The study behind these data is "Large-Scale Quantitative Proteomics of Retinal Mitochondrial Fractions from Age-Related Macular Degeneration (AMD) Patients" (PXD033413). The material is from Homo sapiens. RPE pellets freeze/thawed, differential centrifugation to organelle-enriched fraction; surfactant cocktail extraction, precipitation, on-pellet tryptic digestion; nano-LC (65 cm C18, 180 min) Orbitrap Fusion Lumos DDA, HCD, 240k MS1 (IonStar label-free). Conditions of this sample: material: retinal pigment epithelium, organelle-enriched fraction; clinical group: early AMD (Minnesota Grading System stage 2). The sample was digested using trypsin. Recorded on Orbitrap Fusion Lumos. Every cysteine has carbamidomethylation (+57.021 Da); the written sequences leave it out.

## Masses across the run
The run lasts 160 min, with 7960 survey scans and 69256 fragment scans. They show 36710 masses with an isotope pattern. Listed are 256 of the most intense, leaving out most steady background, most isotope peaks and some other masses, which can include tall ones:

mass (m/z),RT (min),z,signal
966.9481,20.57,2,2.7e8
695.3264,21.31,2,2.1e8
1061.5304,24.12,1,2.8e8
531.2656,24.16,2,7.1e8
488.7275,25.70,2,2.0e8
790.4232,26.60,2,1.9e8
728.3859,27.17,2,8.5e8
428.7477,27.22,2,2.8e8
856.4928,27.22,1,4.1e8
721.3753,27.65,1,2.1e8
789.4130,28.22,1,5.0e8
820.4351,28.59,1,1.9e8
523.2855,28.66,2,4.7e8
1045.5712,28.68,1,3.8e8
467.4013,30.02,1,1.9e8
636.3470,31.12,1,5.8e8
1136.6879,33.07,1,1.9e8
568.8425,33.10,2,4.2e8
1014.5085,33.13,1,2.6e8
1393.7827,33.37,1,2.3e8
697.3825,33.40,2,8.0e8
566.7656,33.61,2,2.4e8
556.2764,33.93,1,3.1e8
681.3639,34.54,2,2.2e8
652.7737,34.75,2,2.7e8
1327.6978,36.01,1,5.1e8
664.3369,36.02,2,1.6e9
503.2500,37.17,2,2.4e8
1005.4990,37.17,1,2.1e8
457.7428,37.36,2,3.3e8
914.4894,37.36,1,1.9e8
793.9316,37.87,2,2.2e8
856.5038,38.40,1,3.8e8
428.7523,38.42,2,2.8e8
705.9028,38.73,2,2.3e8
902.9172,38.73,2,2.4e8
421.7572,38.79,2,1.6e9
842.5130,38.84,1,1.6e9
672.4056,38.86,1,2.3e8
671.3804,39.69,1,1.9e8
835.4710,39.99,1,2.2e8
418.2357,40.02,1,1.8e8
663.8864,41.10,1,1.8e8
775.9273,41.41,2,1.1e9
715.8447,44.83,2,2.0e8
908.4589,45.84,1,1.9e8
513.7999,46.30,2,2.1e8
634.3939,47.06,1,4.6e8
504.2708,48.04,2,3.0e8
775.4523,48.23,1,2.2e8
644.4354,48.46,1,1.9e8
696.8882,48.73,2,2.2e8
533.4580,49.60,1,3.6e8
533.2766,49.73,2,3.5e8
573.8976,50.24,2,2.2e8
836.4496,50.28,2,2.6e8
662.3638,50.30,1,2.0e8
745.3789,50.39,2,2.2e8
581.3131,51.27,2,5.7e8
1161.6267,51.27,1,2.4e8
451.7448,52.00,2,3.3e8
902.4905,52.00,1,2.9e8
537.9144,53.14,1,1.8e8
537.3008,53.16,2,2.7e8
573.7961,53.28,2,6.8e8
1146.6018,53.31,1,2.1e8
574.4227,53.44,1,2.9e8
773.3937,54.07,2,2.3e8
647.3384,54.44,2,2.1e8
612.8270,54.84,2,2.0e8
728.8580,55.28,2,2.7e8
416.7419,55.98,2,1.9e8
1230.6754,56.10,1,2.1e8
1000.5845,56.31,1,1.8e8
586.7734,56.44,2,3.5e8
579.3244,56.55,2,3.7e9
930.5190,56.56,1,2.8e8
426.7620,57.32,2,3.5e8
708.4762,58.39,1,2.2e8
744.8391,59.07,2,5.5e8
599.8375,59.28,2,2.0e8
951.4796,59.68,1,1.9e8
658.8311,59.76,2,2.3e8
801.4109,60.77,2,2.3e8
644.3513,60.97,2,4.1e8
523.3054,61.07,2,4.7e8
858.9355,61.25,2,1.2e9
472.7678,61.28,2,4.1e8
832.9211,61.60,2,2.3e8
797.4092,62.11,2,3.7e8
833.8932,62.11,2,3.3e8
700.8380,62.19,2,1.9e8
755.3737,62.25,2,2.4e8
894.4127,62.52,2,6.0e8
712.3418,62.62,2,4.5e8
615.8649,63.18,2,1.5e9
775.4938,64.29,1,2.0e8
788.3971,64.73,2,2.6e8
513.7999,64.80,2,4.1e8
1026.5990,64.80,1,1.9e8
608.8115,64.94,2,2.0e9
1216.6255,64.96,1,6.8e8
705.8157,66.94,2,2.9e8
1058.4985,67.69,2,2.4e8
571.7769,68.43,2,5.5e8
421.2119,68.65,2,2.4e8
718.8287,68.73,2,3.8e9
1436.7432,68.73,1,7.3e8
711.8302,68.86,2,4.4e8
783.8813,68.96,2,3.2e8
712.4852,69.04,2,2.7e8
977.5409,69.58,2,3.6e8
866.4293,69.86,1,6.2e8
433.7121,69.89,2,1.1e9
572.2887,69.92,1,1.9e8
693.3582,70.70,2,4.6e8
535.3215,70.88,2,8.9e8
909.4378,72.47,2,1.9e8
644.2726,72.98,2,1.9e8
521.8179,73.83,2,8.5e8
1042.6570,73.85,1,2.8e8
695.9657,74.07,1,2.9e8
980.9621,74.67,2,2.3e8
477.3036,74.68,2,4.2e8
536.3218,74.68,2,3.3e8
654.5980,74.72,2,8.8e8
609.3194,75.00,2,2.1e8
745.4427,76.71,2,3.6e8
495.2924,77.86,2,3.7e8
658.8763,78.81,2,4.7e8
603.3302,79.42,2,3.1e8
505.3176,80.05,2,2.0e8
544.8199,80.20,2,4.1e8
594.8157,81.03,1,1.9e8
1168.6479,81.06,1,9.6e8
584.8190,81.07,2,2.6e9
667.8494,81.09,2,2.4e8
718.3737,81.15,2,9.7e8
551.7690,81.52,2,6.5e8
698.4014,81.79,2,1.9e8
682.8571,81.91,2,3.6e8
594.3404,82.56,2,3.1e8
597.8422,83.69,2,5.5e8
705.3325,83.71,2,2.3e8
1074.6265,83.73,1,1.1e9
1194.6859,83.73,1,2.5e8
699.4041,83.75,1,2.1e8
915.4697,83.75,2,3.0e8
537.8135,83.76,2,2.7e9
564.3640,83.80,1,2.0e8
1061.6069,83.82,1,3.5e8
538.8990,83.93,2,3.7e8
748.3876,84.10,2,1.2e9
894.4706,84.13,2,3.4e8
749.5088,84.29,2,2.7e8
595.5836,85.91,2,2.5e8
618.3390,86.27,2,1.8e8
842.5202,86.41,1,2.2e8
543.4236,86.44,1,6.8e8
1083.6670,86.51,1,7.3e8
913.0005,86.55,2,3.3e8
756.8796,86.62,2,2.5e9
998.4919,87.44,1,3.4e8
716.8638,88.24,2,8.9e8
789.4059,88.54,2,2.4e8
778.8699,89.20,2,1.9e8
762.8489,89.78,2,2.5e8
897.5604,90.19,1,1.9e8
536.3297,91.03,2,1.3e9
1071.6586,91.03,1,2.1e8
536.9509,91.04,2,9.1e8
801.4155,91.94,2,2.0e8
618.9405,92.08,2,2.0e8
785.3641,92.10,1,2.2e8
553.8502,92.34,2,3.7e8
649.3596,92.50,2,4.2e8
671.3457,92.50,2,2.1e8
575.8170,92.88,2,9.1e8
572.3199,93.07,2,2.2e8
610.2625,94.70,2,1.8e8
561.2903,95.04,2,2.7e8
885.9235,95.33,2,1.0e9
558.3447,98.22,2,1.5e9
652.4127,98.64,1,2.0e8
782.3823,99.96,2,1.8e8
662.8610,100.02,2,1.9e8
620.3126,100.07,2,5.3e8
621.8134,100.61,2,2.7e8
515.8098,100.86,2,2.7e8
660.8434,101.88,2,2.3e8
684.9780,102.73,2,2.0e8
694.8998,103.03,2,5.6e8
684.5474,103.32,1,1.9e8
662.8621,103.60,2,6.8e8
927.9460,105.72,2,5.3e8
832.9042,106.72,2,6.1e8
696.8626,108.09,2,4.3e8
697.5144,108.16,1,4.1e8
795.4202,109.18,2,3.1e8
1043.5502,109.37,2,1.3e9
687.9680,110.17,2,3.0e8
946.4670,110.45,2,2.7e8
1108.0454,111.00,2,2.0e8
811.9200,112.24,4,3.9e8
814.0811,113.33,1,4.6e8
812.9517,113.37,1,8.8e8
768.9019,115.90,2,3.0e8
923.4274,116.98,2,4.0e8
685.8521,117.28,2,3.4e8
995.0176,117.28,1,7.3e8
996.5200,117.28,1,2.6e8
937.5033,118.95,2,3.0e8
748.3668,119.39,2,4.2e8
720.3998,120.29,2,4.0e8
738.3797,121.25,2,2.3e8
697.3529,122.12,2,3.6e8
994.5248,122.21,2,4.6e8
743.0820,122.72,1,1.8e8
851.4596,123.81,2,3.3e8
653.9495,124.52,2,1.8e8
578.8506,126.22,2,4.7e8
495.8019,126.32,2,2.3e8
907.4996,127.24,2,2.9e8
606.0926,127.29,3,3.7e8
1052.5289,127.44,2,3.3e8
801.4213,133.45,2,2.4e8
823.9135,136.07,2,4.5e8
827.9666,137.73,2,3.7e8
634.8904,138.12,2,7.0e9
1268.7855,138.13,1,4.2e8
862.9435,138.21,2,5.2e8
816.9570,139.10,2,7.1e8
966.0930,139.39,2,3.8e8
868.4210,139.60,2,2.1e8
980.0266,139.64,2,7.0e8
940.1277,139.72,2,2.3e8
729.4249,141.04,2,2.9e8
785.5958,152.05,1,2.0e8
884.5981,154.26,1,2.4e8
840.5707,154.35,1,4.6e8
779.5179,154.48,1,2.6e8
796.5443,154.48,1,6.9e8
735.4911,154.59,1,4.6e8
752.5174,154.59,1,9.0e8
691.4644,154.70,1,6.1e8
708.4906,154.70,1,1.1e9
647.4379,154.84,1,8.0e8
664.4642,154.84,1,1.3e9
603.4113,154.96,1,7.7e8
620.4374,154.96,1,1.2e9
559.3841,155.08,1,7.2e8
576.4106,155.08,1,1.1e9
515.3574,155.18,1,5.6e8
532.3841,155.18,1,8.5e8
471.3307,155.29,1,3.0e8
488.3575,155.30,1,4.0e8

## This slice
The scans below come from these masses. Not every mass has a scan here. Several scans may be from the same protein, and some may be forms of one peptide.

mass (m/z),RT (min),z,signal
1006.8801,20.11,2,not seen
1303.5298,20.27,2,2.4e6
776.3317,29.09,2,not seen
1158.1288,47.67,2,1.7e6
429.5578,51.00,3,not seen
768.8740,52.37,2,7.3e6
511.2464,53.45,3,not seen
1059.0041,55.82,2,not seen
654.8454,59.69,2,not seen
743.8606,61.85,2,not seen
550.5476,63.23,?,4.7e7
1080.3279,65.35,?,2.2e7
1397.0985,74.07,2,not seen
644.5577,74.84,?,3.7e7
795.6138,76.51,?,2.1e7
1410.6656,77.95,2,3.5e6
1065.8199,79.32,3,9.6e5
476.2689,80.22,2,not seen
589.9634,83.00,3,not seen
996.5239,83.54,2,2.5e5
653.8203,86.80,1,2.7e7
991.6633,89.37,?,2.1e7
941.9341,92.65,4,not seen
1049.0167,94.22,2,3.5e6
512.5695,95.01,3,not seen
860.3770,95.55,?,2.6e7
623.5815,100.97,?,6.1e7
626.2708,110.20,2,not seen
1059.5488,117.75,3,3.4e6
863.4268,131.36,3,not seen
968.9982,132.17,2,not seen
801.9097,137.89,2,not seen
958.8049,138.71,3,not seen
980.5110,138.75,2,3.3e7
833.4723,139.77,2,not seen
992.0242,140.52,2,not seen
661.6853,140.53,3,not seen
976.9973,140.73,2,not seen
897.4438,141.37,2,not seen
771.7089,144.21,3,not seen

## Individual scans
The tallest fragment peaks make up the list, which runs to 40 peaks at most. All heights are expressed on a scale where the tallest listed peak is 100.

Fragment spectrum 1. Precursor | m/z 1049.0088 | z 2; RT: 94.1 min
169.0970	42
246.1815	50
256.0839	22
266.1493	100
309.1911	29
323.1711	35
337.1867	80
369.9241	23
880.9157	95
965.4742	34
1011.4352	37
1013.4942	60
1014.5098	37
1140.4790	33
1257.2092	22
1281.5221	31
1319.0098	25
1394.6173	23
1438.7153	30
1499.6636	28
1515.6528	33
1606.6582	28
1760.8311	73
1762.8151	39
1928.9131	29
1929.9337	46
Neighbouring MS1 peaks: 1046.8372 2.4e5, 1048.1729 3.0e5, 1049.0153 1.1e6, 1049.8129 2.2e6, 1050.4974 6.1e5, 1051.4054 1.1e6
Proposed sequence: APPAPGPASGGSGEVDELFDVK, 0.60; something unlisted, 0.40
From: Coatomer subunit epsilon (COPE, O14579), if the peptide is right
Fragment annotation: y2 at 246.1815; y18 at 1760.8311; y18²⁺ at 880.9157; y20 at 1928.9131; y21²⁺ at 1013.4942; b2 at 169.0970; b3 at 266.1493; b4 at 337.1867; a4 at 309.1911; internal PAPG at 323.1711

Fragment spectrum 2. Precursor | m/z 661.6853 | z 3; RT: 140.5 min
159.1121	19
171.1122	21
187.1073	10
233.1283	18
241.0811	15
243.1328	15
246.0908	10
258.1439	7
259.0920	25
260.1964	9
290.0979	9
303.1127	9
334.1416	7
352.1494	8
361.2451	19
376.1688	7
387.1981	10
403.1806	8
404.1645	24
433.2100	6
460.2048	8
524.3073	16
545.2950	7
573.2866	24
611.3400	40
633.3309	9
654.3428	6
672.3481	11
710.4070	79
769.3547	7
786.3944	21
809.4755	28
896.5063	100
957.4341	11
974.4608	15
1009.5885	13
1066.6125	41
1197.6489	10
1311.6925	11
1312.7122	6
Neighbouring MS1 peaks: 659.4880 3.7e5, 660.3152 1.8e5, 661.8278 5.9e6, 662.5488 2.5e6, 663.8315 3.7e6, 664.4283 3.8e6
Proposed sequence: VASSDLVNMGISVVSYTLK, 0.99
From: Flotillin-1 (FLOT1, O75955)
Fragment annotation: y2 at 260.1964; y3 at 361.2451; y4 at 524.3073; y5 at 611.3400; y6 at 710.4070; y7 at 809.4755; y8 at 896.5063; y9 at 1009.5885; y10 at 1066.6125; y11 at 1197.6489; y12 at 1311.6925; b2 at 171.1122; b3 at 258.1439; b5 at 460.2048; b6 at 573.2866; b7 at 672.3481; b8 at 786.3944; b10 at 974.4608; b7-H2O at 654.3428; b10-NH3 at 957.4341; a6 at 545.2950; internal SV-CO at 159.1121; internal SV at 187.1073; internal NM at 246.0908; internal SSD at 290.0979; internal NMG at 303.1127; internal SYT-H2O at 334.1416; internal SYT at 352.1494; internal SSDL at 403.1806

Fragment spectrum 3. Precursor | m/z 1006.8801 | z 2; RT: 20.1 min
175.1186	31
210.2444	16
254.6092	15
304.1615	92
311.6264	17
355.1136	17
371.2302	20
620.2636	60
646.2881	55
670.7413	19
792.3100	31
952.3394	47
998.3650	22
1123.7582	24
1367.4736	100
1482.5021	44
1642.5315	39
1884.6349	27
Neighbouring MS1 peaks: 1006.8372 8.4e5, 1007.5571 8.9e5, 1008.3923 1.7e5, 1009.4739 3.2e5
Proposed sequence: KLECN[+0.9840]GENDCGDNSDER, 0.99
From: Complement component C6 (C6, P13671)
Fragment annotation: y1 at 175.1186; y2 at 304.1615; y5 at 620.2636; y7 at 792.3100; y8 at 952.3394; y12 at 1367.4736; y13 at 1482.5021; y14 at 1642.5315; b3 at 371.2302; b5 at 646.2881; prec-NH3²⁺ at 998.3650

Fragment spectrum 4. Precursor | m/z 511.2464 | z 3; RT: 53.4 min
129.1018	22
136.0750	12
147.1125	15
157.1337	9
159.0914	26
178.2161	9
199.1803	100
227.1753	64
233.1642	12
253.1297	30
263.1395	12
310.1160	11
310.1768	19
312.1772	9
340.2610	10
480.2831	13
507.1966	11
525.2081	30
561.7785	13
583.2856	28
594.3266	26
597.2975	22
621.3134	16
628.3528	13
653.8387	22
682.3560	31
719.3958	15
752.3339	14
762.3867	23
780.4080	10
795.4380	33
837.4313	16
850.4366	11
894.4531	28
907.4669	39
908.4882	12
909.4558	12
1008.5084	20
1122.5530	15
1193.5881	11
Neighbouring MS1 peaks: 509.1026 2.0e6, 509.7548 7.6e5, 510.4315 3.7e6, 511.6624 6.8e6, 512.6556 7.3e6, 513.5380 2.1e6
Proposed sequence: DGHSQLGGWNGIYK, 0.99
From: Arylsulfatase D (ARSD, P51689)
Fragment annotation: y1 at 147.1125; y2 at 310.1768; y4 at 480.2831; y5 at 594.3266; y6 at 780.4080; y7 at 837.4313; y8 at 894.4531; b3 at 310.1160; b5 at 525.2081; b8 at 752.3339; y1-H2O at 129.1018; b5-H2O at 507.1966; immonium Y at 136.0750; immonium W at 159.0914

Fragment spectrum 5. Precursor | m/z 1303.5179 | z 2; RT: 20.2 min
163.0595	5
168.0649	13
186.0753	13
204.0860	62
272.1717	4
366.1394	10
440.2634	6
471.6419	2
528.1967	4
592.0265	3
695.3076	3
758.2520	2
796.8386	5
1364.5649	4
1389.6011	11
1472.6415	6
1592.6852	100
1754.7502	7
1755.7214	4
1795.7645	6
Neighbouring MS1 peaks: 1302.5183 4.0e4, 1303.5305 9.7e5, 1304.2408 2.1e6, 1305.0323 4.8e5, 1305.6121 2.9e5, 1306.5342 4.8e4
Proposed sequence: unassigned

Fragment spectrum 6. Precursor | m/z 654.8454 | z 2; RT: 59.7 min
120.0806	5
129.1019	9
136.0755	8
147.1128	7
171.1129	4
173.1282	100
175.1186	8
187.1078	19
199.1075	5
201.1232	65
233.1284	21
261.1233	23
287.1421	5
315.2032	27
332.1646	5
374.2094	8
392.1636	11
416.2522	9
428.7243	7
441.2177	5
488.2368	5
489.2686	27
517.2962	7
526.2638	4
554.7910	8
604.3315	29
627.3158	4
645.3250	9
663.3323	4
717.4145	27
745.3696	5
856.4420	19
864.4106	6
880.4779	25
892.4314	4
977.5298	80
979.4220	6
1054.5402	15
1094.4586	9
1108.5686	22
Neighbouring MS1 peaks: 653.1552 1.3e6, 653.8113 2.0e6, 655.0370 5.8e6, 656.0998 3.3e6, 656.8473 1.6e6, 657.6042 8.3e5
Proposed sequence: TVMPYISTTPAK, 0.99
From: Integrin beta-1 (ITGB1, P05556)
Fragment annotation: y1 at 147.1128; y3 at 315.2032; y4 at 416.2522; y5 at 517.2962; y6 at 604.3315; y7 at 717.4145; y8 at 880.4779; y9 at 977.5298; y9²⁺ at 489.2686; y10 at 1108.5686; y10²⁺ at 554.7910; b2 at 201.1232; b3 at 332.1646; y1-H2O at 129.1019; a2 at 173.1282; internal TP-CO at 171.1129; internal TP at 199.1075; internal PY-CO at 233.1284; internal PY at 261.1233; internal PYI at 374.2094; internal MPY at 392.1636; internal PYISTT at 663.3323; immonium Y at 136.0755

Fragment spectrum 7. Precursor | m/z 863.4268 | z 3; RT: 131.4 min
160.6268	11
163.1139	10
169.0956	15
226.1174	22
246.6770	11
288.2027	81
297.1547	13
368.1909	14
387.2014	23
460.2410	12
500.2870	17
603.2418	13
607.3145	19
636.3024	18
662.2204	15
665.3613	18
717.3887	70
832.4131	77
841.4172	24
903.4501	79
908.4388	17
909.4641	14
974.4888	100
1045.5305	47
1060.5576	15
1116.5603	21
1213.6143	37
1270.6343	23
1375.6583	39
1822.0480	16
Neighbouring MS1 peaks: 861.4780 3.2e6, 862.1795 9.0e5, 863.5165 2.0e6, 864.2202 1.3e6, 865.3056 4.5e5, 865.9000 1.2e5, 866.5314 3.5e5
Proposed sequence: FSLFGLGGEPGGGAAGPAAAADGGTVDLR, 0.90
From: Golgi-resident adenosine 3',5'-bisphosphate 3'-phosphatase (BPNT2, Q9NX62)
Fragment annotation: y2 at 288.2027; y7 at 717.3887; y8 at 832.4131; y9 at 903.4501; y10 at 974.4888; y11 at 1045.5305; y12 at 1116.5603; y13 at 1213.6143; y13²⁺ at 607.3145; y14 at 1270.6343; b6 at 665.3613; b9 at 908.4388; b16 at 1375.6583; internal PA at 169.0956; internal AGP at 226.1174; internal AAGP at 297.1547

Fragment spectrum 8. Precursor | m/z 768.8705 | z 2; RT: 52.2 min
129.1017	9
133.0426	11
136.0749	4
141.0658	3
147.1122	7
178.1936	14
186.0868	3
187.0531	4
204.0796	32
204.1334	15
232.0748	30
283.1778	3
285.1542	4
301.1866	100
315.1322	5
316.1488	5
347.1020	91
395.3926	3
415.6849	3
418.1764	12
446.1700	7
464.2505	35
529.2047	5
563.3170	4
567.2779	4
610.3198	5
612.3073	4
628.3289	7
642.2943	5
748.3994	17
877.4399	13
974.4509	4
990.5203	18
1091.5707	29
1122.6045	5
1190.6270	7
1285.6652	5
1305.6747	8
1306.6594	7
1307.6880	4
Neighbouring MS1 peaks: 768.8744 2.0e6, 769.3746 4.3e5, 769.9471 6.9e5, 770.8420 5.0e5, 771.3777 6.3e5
Proposed sequence: CADVTLEGQVYPGK, 0.99
From: LRP chaperone MESD (MESD, Q14696)
Fragment annotation: y1 at 147.1122; y2 at 204.1334; y3 at 301.1866; y4 at 464.2505; y5 at 563.3170; y7 at 748.3994; y8 at 877.4399; y9 at 990.5203; y10 at 1091.5707; y11 at 1190.6270; y12 at 1305.6747; b2 at 232.0748; b3 at 347.1020; b4 at 446.1700; y1-H2O at 129.1017; y3-H2O at 283.1778; b5-H2O at 529.2047; b6-H2O at 642.2943; a1 at 133.0426; a2 at 204.0796; a4 at 418.1764; internal GQ at 186.0868; internal GQV at 285.1542; internal EGQ at 315.1322; internal DVT at 316.1488; immonium Y at 136.0749

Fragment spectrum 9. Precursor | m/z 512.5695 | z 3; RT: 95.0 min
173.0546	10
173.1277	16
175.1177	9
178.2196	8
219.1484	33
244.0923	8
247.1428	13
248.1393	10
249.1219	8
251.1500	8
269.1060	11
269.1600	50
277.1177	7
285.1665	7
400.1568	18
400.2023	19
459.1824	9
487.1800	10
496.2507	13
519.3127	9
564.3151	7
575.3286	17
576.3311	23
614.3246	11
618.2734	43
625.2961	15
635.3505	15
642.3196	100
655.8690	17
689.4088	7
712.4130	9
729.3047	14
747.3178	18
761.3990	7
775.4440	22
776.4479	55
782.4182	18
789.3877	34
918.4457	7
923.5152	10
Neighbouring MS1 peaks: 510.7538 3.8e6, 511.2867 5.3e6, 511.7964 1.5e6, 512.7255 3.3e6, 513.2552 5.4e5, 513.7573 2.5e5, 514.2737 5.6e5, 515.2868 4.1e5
Proposed sequence: QRIDEFESMMHL, 0.99
From: Ermin (ERMN, Q8TAM6)
Fragment annotation: y2 at 269.1600; y3 at 400.2023; y5 at 618.2734; y6 at 747.3178; b2 at 285.1665; b5 at 642.3196; b6 at 789.3877; y2-H2O at 251.1500; y6-H2O at 729.3047; b4-NH3 at 496.2507; b4-H2O²⁺ at 248.1393; b5-NH3 at 625.2961; a5 at 614.3246; internal EF-CO at 249.1219; internal MH at 269.1060; internal EF at 277.1177; internal SMMH at 487.1800

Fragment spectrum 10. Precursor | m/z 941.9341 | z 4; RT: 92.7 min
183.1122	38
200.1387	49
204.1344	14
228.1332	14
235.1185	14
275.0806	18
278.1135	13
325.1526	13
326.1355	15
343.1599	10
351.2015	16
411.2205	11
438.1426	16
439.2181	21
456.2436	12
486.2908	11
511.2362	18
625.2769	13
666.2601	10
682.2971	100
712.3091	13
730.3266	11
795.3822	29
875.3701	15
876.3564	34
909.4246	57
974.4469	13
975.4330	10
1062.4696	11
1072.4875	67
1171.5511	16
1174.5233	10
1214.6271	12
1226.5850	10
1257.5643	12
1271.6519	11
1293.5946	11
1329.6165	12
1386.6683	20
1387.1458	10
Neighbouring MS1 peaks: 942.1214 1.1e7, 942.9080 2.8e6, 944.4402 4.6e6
Proposed sequence: unidentified
Seems to contain ions of: QVDLCNYVSVNGATAHPHIENDGTVYNIGNCFGK/4 at m/z 941.68, with y2 at 204.1344; b2 at 228.1332; b3 at 343.1599; y3 at 351.2015; b4 at 456.2436; y4 at 511.2362; y5 at 625.2769; y6 at 682.2971; y7 at 795.3822; y8 at 909.4246; y9 at 1072.4875; y10 at 1171.5511

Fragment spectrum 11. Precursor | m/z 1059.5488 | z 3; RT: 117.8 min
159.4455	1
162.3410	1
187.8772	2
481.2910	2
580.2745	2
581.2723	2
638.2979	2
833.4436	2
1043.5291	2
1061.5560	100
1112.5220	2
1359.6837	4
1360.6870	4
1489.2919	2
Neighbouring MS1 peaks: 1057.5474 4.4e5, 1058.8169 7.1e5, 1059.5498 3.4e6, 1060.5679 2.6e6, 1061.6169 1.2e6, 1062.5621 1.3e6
Proposed sequence: no reliable match

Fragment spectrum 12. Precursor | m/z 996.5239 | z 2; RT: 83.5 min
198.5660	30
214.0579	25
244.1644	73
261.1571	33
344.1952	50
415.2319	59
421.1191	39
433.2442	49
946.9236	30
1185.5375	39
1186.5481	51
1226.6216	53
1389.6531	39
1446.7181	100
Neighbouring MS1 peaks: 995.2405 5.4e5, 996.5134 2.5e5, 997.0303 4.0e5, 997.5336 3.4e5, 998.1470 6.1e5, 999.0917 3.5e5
Proposed sequence: LFTAIGYSESTHNLTLPK, 0.90
From: Intermembrane lipid transfer protein VPS13C (VPS13C, Q709C8)
Fragment annotation: y2 at 244.1644; y11 at 1226.6216; y13 at 1446.7181; b2 at 261.1571; b4 at 433.2442; b3-H2O at 344.1952; b4-H2O at 415.2319

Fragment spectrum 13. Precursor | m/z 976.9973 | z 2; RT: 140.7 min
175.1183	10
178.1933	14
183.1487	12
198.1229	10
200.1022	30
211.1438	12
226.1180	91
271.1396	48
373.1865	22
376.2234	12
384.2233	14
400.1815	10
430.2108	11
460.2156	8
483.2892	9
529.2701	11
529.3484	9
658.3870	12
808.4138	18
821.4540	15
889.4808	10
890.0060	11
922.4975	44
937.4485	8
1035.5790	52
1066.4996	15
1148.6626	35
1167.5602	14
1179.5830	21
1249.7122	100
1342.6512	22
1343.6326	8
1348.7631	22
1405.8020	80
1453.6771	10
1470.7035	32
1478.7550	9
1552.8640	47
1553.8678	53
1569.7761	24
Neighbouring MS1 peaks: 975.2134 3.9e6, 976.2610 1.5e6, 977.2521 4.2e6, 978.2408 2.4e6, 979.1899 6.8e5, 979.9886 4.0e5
Proposed sequence: AQALVQYLEEPLTQVAAS with a sodium ion in place of a proton (+21.982 Da) (unlocalised), 0.90
From: Ragulator complex protein LAMTOR2 (LAMTOR2, Q9Y2Q5)
Fragment annotation: y10 at 1066.4996; y11 at 1179.5830; y12 at 1342.6512; y13 at 1470.7035; y14 at 1569.7761; b2 at 200.1022; b3 at 271.1396; b4 at 384.2233; b5 at 483.2892; b10 at 1167.5602; b13 at 1478.7550; y13-NH3 at 1453.6771

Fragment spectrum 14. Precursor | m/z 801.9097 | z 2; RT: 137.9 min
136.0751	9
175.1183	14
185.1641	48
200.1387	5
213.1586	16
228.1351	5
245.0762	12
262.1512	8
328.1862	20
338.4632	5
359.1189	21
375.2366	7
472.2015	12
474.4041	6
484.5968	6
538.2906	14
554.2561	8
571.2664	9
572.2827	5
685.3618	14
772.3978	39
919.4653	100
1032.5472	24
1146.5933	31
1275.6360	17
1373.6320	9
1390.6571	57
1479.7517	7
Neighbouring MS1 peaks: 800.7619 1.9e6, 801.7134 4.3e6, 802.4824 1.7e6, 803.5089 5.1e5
Proposed sequence: LVDQ[+0.9840]NIFSFYLSR, 0.95; LVDQN[+0.9840]IFSFYLSR, 0.05
Too few site-determining ions to place the modification firmly.
From: Cathepsin D (CTSD, P07339)
Fragment annotation (first sequence): y1 at 175.1183; y2 at 262.1512; y3 at 375.2366; y4 at 538.2906; y5 at 685.3618; y6 at 772.3978; y7 at 919.4653; y8 at 1032.5472; y9 at 1146.5933; y10 at 1275.6360; y11 at 1390.6571; b2 at 213.1586; b3 at 328.1862; b5 at 571.2664; y11-NH3 at 1373.6320; a2 at 185.1641; internal NI-CO at 200.1387; internal NI at 228.1351; internal DQ[+0.9840] at 245.0762; internal DQ[+0.9840]N at 359.1189; internal DQ[+0.9840]NI at 472.2015; immonium Y at 136.0751

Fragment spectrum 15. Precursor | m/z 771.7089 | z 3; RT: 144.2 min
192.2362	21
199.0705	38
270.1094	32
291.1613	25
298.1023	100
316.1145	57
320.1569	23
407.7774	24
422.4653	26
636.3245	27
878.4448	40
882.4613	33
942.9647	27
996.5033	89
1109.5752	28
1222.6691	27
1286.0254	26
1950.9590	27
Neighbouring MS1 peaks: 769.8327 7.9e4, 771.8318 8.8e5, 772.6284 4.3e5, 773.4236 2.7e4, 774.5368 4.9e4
Proposed sequence: [+42.0106]-GSELETAMETLINVFHAHSGK, 0.90
From: Protein S100-A1 (S100A1, P23297)
Fragment annotation: y3 at 291.1613; y6 at 636.3245; y8 at 882.4613; y9 at 996.5033; y10 at 1109.5752; y11 at 1222.6691; y16²⁺ at 878.4448; y17²⁺ at 942.9647; b3 at 316.1145; b3-H2O at 298.1023

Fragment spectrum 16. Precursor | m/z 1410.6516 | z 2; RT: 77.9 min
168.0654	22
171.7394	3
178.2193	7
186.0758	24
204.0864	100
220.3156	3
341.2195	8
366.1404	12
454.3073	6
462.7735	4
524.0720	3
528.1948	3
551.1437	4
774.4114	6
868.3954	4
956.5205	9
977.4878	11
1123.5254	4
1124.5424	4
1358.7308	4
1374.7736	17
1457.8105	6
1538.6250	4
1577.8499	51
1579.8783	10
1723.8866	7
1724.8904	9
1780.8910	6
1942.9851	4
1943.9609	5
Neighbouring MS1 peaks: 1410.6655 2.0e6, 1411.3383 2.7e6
Proposed sequence: LVQLFPN[+1444.5339]DTSLK selected as M+1, 0.90
From: Aspartyl/asparaginyl beta-hydroxylase (ASPH, Q12797)
Fragment annotation: y7 at 774.4114; b3 at 341.2195; b4 at 454.3073; HexNAc-2H2O oxonium at 168.0654; HexNAc-H2O oxonium at 186.0758; HexNAc oxonium at 204.0864; HexHexNAc oxonium at 366.1404; Hex2HexNAc oxonium at 528.1948; Y0 at 1374.7736; Y1 at 1577.8499; Y1+Fuc at 1723.8866; Y2 at 1780.8910; Y3 at 1942.9851; Y1+Fuc M+1 at 1724.8904

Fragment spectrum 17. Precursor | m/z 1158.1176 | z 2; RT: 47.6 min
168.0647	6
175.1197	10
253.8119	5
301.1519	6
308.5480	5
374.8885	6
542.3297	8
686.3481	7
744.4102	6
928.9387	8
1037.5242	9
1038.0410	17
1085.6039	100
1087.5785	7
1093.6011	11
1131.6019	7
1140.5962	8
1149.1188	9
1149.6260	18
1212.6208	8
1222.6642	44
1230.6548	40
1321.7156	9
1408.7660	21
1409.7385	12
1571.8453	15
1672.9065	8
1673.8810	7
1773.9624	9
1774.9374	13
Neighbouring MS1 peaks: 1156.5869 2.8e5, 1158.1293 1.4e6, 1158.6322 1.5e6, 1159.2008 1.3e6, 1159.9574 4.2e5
Proposed sequence: LKGSGVTTYSVHPGTVQSELVR, 0.90
From: Retinol dehydrogenase 11 (RDH11, Q8TC12)
Fragment annotation: y1 at 175.1197; y10 at 1085.6039; y11 at 1222.6642; y12 at 1321.7156; y13 at 1408.7660; y14 at 1571.8453; y15 at 1672.9065; y20²⁺ at 1037.5242; b6 at 542.3297; b8 at 744.4102; b11 at 1093.6011; b12 at 1230.6548; b12-H2O at 1212.6208; prec-H2O²⁺ at 1149.1188; prec-NH3²⁺ at 1149.6260; internal GSGV at 301.1519

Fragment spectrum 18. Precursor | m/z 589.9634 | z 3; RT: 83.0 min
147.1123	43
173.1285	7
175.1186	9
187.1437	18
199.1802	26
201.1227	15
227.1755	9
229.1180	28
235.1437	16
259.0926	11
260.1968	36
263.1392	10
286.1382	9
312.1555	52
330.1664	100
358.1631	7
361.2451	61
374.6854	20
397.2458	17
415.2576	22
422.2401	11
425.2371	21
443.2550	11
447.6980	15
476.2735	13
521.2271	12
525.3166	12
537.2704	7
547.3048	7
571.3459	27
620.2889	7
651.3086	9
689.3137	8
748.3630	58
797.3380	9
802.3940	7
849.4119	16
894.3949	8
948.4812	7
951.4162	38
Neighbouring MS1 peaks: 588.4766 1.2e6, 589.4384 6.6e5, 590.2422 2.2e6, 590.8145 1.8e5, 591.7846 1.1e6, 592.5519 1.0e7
Proposed sequence: VYEEVLSVTPNDGFAK, 0.99
From: Aspartyl/asparaginyl beta-hydroxylase (ASPH, Q12797)
Fragment annotation: y1 at 147.1123; y4 at 422.2401; y5 at 537.2704; y6 at 651.3086; y7 at 748.3630; y7²⁺ at 374.6854; y8 at 849.4119; y9 at 948.4812; b2 at 263.1392; b4 at 521.2271; b5 at 620.2889; y2-NH3 at 201.1227; b7-H2O at 802.3940; a2 at 235.1437; internal EEV at 358.1631

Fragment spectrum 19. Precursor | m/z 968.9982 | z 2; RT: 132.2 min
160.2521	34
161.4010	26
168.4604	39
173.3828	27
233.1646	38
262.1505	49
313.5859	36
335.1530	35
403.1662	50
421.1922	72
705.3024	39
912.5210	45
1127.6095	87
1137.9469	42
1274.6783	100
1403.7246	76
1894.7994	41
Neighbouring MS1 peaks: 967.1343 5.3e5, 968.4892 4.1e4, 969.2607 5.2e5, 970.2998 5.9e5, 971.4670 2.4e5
Proposed sequence: FLCLEFSQVNNPLISR, 0.90
From: 2-methoxy-6-polyprenyl-1,4-benzoquinol methylase, mitochondrial (COQ5, Q5HYK3)
Fragment annotation: y2 at 262.1505; y8 at 912.5210; y10 at 1127.6095; y11 at 1274.6783; y12 at 1403.7246; b3 at 421.1922; a2 at 233.1646; internal CLE at 403.1662

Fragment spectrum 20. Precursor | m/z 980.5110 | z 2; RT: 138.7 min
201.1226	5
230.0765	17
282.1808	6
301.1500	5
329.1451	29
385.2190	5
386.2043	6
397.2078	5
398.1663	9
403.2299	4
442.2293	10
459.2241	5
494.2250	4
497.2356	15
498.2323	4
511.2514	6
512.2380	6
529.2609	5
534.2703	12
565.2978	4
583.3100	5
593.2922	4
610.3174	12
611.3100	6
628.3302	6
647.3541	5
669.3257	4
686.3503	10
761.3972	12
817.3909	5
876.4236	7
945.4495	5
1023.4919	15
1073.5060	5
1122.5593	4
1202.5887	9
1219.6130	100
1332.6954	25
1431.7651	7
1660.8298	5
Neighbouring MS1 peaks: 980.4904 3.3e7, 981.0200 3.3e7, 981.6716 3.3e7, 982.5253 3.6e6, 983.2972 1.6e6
Proposed sequence: ISVN[+0.9840]NVLPVFDNLMQQK, 0.60; ISVNN[+0.9840]VLPVFDNLMQQK, 0.40
Too few site-determining ions to place the modification firmly.
From: Cathepsin D (CTSD, P07339)
Fragment annotation (first sequence): y3 at 403.2299; y4 at 534.2703; y5 at 647.3541; y6 at 761.3972; y7 at 876.4236; y8 at 1023.4919; y9 at 1122.5593; y10 at 1219.6130; y11 at 1332.6954; y12 at 1431.7651; y14 at 1660.8298; b2 at 201.1226; b5 at 529.2609; b6 at 628.3302; y3-H2O at 385.2190; y3-NH3 at 386.2043; y10-NH3 at 1202.5887; b3-H2O at 282.1808; b4-H2O at 397.2078; b5-H2O at 511.2514; b5-NH3 at 512.2380; internal N[+0.9840]N at 230.0765; internal VN[+0.9840]N at 329.1451; internal N[+0.9840]NVL at 442.2293; internal PVFD at 459.2241; internal PVFDNL at 686.3503

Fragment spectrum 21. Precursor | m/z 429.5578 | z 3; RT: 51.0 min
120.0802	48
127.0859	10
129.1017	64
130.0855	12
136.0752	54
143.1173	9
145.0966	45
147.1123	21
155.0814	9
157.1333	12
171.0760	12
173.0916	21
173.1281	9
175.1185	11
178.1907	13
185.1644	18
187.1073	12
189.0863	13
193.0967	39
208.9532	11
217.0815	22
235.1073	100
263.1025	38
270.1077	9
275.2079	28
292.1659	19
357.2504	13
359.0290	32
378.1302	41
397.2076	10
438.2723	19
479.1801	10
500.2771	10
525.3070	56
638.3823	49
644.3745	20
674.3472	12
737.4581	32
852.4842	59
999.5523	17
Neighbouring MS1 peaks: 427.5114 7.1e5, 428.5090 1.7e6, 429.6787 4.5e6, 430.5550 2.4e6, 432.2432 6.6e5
Proposed sequence: ATDFDVLSYKK, 0.99
From: Phosphatidylinositol-3-phosphatase SAC1 (SACM1L, Q9NTJ5)
Fragment annotation: y1 at 147.1123; y2 at 275.2079; y3 at 438.2723; y4 at 525.3070; y5 at 638.3823; y6 at 737.4581; y7 at 852.4842; y8 at 999.5523; y8²⁺ at 500.2771; b2 at 173.0916; y1-H2O at 129.1017; y1-NH3 at 130.0855; b2-H2O at 155.0814; b3-H2O at 270.1077; a2 at 145.0966; internal TD-CO at 189.0863; internal TD at 217.0815; internal DF-CO at 235.1073; internal DF at 263.1025; internal YK at 292.1659; internal DFD at 378.1302; internal TDFD at 479.1801; immonium F at 120.0802; immonium Y at 136.0752

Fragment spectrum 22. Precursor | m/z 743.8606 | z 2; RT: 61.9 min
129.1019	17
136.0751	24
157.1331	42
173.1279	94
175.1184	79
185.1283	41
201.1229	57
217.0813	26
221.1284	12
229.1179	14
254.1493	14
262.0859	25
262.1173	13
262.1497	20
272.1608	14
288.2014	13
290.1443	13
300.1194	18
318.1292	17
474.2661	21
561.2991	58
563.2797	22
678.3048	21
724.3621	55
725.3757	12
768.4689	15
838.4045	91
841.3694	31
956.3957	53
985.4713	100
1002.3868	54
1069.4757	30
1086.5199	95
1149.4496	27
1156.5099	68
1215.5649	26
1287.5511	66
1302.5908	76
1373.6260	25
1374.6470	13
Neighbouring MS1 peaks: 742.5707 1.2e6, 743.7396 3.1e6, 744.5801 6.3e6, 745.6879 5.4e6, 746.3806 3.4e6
Proposed sequence: LASETFNYSAIDR, 0.99
From: Phosphatidylinositol 4-kinase type 2-alpha (PI4K2A, Q9BTU6)
Fragment annotation: y1 at 175.1184; y2 at 290.1443; y4 at 474.2661; y5 at 561.2991; y6 at 724.3621; y7 at 838.4045; y8 at 985.4713; y9 at 1086.5199; y10 at 1215.5649; y11 at 1302.5908; y12 at 1373.6260; b2 at 185.1283; b3 at 272.1608; b3-H2O at 254.1493; a2 at 157.1331; internal ID-CO at 201.1229; internal SE at 217.0813; internal ID at 229.1179; internal FN at 262.1173; internal SET-H2O at 300.1194; internal SET at 318.1292; immonium Y at 136.0751

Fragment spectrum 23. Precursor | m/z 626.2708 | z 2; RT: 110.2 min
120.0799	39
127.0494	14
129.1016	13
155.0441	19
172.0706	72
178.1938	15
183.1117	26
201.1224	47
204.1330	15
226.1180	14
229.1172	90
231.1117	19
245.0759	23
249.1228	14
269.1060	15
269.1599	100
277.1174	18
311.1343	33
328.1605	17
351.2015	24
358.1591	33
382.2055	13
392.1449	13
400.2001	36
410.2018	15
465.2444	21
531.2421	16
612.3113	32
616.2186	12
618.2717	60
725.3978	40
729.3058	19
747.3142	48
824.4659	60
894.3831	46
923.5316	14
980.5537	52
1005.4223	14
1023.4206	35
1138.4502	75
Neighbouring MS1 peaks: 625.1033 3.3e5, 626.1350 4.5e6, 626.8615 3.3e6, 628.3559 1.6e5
Compared with scan 9, the neutral mass is about 284.16 Da lighter. Shared peaks include that scan's y2, y3, y5 and y6. Moved by the same mass: scan 9's b5 to 358.1591 (b3 here).
Proposed sequence: IDEFESMMHL, 0.99
From: Ermin (ERMN, Q8TAM6)
Fragment annotation: y2 at 269.1599; y3 at 400.2001; y4 at 531.2421; y5 at 618.2717; y6 at 747.3142; y7 at 894.3831; y8 at 1023.4206; y9 at 1138.4502; b2 at 229.1172; b3 at 358.1591; y6-H2O at 729.3058; y8-H2O at 1005.4223; a2 at 201.1224; internal DE at 245.0759; internal EF-CO at 249.1228; internal MH at 269.1060; internal EF at 277.1174; internal DEF at 392.1449; immonium F at 120.0799
Probable co-eluting peptide: GNVGVVLFNFGK/2 at m/z 625.85, with b2 at 172.0706; y2 at 204.1330; b4 at 328.1605; y3 at 351.2015; y4 at 465.2444; y5 at 612.3113; y6 at 725.3978; y7 at 824.4659; y8 at 923.5316; y9 at 980.5537

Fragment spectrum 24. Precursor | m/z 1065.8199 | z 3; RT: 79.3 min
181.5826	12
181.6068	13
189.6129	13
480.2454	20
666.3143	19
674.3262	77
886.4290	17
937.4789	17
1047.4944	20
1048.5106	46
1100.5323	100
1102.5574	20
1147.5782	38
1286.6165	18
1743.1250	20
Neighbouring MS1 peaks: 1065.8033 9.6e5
Proposed sequence: RLEDQATAYVCENQACSVPITDPCELR, 0.60; something unlisted, 0.40
From: Spermatogenesis-associated protein 20 (SPATA20, Q8TB22), if the peptide is right
Fragment annotation: y5 at 674.3262; y9 at 1100.5323; y11 at 1286.6165; b9 at 1048.5106; b10 at 1147.5782

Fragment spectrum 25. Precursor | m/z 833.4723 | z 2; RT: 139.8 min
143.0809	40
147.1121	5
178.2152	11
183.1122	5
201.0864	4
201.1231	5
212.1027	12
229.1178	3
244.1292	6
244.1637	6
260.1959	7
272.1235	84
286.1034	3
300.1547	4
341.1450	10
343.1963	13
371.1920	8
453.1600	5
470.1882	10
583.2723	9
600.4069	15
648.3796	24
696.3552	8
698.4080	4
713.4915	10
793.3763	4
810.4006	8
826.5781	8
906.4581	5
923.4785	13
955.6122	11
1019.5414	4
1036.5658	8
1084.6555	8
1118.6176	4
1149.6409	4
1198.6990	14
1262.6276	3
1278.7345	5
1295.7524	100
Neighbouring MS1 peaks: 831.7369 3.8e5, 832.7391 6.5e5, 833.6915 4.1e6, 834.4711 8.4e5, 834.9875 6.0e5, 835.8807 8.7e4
Proposed sequence: AAEVPNEELINLLLK, 0.99
From: Intermembrane lipid transfer protein VPS13C (VPS13C, Q709C8)
Fragment annotation: y1 at 147.1121; y2 at 260.1959; y5 at 600.4069; y6 at 713.4915; y7 at 826.5781; y8 at 955.6122; y9 at 1084.6555; y10 at 1198.6990; y11 at 1295.7524; y11²⁺ at 648.3796; b2 at 143.0809; b3 at 272.1235; b4 at 371.1920; y11-NH3 at 1278.7345; a3 at 244.1292; a4 at 343.1963; internal AE at 201.0864; internal EV-CO at 201.1231; internal PN at 212.1027; internal EV at 229.1178; internal AEV at 300.1547; internal PNE at 341.1450; internal PNEE at 470.1882; internal PNEEL at 583.2723; internal PNEELI at 696.3552

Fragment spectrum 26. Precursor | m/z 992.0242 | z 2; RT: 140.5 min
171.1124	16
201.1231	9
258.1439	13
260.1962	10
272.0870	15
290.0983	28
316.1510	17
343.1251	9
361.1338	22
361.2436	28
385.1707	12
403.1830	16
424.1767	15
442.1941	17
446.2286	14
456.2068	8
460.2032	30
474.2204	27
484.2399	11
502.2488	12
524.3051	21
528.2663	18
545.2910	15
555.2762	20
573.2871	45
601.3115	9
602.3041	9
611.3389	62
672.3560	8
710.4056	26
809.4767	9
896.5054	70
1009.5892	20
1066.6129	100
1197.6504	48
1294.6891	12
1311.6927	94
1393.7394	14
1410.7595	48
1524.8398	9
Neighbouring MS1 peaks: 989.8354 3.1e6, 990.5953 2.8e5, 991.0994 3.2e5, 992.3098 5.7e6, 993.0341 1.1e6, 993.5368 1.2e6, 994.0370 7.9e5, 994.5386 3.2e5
The same neutral mass as scan 2, in a different charge state and at about the same time. Recurring here: that scan's y5, y6, y7, y8, y9, y10, y11 and y12.
Proposed sequence: VASSDLVNMGISVVSYTLK, 0.99
From: Flotillin-1 (FLOT1, O75955)
Fragment annotation: y2 at 260.1962; y3 at 361.2436; y4 at 524.3051; y5 at 611.3389; y6 at 710.4056; y7 at 809.4767; y8 at 896.5054; y9 at 1009.5892; y10 at 1066.6129; y11 at 1197.6504; y12 at 1311.6927; y13 at 1410.7595; b2 at 171.1124; b3 at 258.1439; b5 at 460.2032; b6 at 573.2871; b7 at 672.3560; y13-NH3 at 1393.7394; b5-H2O at 442.1941; b6-H2O at 555.2762; a6 at 545.2910; internal IS at 201.1231; internal SSD-H2O at 272.0870; internal SSD at 290.0983; internal SDL at 316.1510; internal ASSD at 361.1338; internal SSDL at 403.1830

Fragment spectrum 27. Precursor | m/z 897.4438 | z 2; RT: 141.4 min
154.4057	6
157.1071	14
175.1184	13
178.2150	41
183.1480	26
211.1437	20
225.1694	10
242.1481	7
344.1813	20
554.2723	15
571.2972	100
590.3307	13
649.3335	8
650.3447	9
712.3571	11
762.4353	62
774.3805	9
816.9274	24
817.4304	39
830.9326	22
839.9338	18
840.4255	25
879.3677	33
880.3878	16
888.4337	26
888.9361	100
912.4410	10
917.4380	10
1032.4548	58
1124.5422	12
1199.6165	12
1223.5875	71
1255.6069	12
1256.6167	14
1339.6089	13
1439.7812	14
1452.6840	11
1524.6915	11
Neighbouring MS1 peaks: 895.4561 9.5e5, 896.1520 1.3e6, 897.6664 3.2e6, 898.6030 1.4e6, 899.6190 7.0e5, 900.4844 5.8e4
Proposed sequence: unidentified

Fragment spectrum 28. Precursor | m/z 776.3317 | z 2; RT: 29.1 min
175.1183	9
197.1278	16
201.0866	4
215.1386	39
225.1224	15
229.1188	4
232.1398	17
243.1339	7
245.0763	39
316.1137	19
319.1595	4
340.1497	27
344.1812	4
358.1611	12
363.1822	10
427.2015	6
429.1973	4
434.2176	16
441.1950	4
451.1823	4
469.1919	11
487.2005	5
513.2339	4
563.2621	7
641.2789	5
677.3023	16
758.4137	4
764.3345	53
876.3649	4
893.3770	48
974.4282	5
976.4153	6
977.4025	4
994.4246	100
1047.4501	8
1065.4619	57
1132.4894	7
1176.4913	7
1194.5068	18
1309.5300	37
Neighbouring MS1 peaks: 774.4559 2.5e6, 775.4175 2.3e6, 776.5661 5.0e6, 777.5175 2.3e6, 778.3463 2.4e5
Proposed sequence: ELDEATESNEAMGR, 0.99
From: Myosin-11 (MYH11, P35749)
Fragment annotation: y1 at 175.1183; y2 at 232.1398; y3 at 363.1822; y4 at 434.2176; y5 at 563.2621; y6 at 677.3023; y7 at 764.3345; y8 at 893.3770; y9 at 994.4246; y10 at 1065.4619; y11 at 1194.5068; y12 at 1309.5300; b2 at 243.1339; b3 at 358.1611; b4 at 487.2005; y9-H2O at 976.4153; y9-NH3 at 977.4025; y10-H2O at 1047.4501; y11-H2O at 1176.4913; b2-H2O at 225.1224; b3-H2O at 340.1497; b4-H2O at 469.1919; b6-H2O at 641.2789; a2 at 215.1386; internal EA at 201.0866; internal LD at 229.1188; internal DE at 245.0763; internal DEA at 316.1137; internal LDEA at 429.1973

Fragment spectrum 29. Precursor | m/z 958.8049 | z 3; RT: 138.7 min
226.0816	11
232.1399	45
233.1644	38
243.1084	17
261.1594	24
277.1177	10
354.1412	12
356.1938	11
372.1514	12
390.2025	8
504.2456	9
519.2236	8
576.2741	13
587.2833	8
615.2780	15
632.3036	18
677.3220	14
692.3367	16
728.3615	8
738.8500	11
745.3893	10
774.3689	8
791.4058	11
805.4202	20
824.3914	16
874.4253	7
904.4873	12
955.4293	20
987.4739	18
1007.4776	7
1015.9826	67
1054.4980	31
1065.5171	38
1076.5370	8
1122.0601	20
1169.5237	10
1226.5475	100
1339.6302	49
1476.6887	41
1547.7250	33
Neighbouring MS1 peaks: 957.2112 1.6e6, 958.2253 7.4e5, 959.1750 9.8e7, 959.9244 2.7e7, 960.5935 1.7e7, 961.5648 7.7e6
Proposed sequence: LFENQLVGPESIAHIGDVMFTGTADGR, 0.99
From: Adipocyte plasma membrane-associated protein (APMAP, Q9HDC9)
Fragment annotation: y2 at 232.1399; y6 at 576.2741; y7 at 677.3220; y8 at 824.3914; y9 at 955.4293; y10 at 1054.4980; y11 at 1169.5237; y12 at 1226.5475; y13 at 1339.6302; y14 at 1476.6887; y14²⁺ at 738.8500; y15 at 1547.7250; y15²⁺ at 774.3689; y17²⁺ at 874.4253; y19²⁺ at 987.4739; y20²⁺ at 1015.9826; y21²⁺ at 1065.5171; y22²⁺ at 1122.0601; b2 at 261.1594; b3 at 390.2025; b4 at 504.2456; b5 at 632.3036; b6 at 745.3893; y20-NH3²⁺ at 1007.4776; b5-NH3 at 615.2780; b6-NH3 at 728.3615; a2 at 233.1644; internal NQ at 243.1084; internal FE at 277.1177; internal ENQ-H2O at 354.1412; internal NQL at 356.1938; internal ENQ at 372.1514; internal FENQ at 519.2236

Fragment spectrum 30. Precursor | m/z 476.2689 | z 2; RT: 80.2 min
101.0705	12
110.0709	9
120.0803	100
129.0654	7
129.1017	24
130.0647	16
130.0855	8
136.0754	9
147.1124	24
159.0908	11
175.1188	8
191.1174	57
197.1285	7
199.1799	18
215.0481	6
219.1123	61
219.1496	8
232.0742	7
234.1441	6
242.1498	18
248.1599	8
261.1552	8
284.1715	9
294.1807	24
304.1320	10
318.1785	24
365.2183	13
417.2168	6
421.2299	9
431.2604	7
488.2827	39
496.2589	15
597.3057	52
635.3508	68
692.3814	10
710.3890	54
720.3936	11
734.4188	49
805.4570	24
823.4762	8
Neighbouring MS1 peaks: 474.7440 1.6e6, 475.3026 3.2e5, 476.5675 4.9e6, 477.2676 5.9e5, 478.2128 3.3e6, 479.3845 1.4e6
Proposed sequence: GAILTMAFK, 0.99
From: ATP-binding cassette sub-family C member 5 (ABCC5, O15440)
Fragment annotation: y1 at 147.1124; y2 at 294.1807; y3 at 365.2183; y4 at 496.2589; y5 at 597.3057; y6 at 710.3890; y7 at 823.4762; b2 at 129.0654; b3 at 242.1498; y1-H2O at 129.1017; y1-NH3 at 130.0855; y6-H2O at 692.3814; y7-H2O at 805.4570; a2 at 101.0705; internal TMA at 304.1320; internal LTMA at 417.2168; immonium F at 120.0803
Probable co-eluting peptide: FAVFGLGNK/2 at m/z 476.76, with b2 at 219.1123; y2 at 261.1552; b3 at 318.1785; y4 at 431.2604; y5 at 488.2827; b6 at 635.3508; y7 at 734.4188

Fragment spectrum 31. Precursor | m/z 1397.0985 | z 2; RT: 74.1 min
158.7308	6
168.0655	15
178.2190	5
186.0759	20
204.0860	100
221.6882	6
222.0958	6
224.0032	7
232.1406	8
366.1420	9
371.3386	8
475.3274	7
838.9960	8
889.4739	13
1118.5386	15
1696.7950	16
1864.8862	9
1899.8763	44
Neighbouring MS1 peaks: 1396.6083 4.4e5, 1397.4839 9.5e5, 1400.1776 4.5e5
Proposed sequence: N[+1095.3966]MSFVNDLTVTQDGR selected as M+1, 0.90
From: Adipocyte plasma membrane-associated protein (APMAP, Q9HDC9)
Fragment annotation: y2 at 232.1406; y8 at 889.4739; y10 at 1118.5386; HexNAc-2H2O oxonium at 168.0655; HexNAc-H2O oxonium at 186.0759; HexNAc oxonium at 204.0860; HexHexNAc oxonium at 366.1420; Y0 at 1696.7950; Y1 at 1899.8763

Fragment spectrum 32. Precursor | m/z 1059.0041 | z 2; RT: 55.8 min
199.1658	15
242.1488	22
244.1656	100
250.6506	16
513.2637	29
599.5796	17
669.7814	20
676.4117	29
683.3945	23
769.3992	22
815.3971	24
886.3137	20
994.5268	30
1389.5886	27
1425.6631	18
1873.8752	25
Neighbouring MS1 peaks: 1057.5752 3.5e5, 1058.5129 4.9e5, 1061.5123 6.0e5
Proposed sequence: unknown

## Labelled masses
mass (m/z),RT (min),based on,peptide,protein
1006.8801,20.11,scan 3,KLECN[+0.9840]GENDCGDNSDER,C6
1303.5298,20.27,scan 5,unknown,-
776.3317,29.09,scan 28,ELDEATESNEAMGR,MYH11
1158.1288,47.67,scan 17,LKGSGVTTYSVHPGTVQSELVR,RDH11
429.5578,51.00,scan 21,ATDFDVLSYKK,SACM1L
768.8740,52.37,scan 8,CADVTLEGQVYPGK,MESD
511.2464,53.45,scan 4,DGHSQLGGWNGIYK,ARSD
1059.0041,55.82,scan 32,unknown,-
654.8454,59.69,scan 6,TVMPYISTTPAK,ITGB1
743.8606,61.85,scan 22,LASETFNYSAIDR,PI4K2A
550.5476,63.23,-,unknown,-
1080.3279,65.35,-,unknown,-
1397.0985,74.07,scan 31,N[+1095.3966]MSFVNDLTVTQDGR selected as M+1,APMAP
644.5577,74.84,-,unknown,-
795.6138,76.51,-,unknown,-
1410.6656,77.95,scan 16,LVQLFPN[+1444.5339]DTSLK selected as M+1,ASPH
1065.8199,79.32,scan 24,RLEDQATAYVCENQACSVPITDPCELR (uncertain),"SPATA20, if the peptide is right"
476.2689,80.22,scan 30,GAILTMAFK,ABCC5
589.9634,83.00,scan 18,VYEEVLSVTPNDGFAK,ASPH
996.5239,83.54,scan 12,LFTAIGYSESTHNLTLPK,VPS13C
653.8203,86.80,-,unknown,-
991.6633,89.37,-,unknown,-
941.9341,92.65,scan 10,unknown,-
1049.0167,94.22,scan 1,APPAPGPASGGSGEVDELFDVK (uncertain),"COPE, if the peptide is right"
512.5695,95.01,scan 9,QRIDEFESMMHL,ERMN
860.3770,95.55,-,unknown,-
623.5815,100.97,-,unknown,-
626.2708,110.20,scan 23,IDEFESMMHL,ERMN
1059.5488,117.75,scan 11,unknown,-
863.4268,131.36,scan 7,FSLFGLGGEPGGGAAGPAAAADGGTVDLR,BPNT2
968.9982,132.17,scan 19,FLCLEFSQVNNPLISR,COQ5
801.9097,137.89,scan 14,LVDQ[+0.9840]NIFSFYLSR (site uncertain),CTSD
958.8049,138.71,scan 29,LFENQLVGPESIAHIGDVMFTGTADGR,APMAP
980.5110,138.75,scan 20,ISVN[+0.9840]NVLPVFDNLMQQK (site uncertain),CTSD
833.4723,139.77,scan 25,AAEVPNEELINLLLK,VPS13C
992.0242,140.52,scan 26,VASSDLVNMGISVVSYTLK,FLOT1
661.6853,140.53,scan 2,VASSDLVNMGISVVSYTLK,FLOT1
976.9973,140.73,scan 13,"AQALVQYLEEPLTQVAAS and a sodium ion in place of a proton (+21.982 Da), position not fixed by the fragments",LAMTOR2
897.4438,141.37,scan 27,unknown,-
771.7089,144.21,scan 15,[+42.0106]-GSELETAMETLINVFHAHSGK,S100A1

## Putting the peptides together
- Scans 9 and 23: 2 peptides of Ermin (ERMN, Q8TAM6). These scans cover residues 273-284 of its 284 residues.
- Scans 12 and 25: 2 peptides of Intermembrane lipid transfer protein VPS13C (VPS13C, Q709C8). These scans cover residues 508-525 and 900-914 of its 3753 residues.
- Scans 14 and 20: 2 peptides of Cathepsin D (CTSD, P07339). These scans cover residues 206-235 of its 412 residues.
- Scans 16 and 18: 2 peptides of Aspartyl/asparaginyl beta-hydroxylase (ASPH, Q12797). These scans cover residues 446-457 and 476-491 of its 758 residues.
- Scans 29 and 31: 2 peptides of Adipocyte plasma membrane-associated protein (APMAP, Q9HDC9). These scans cover residues 94-120 and 196-210 of its 416 residues.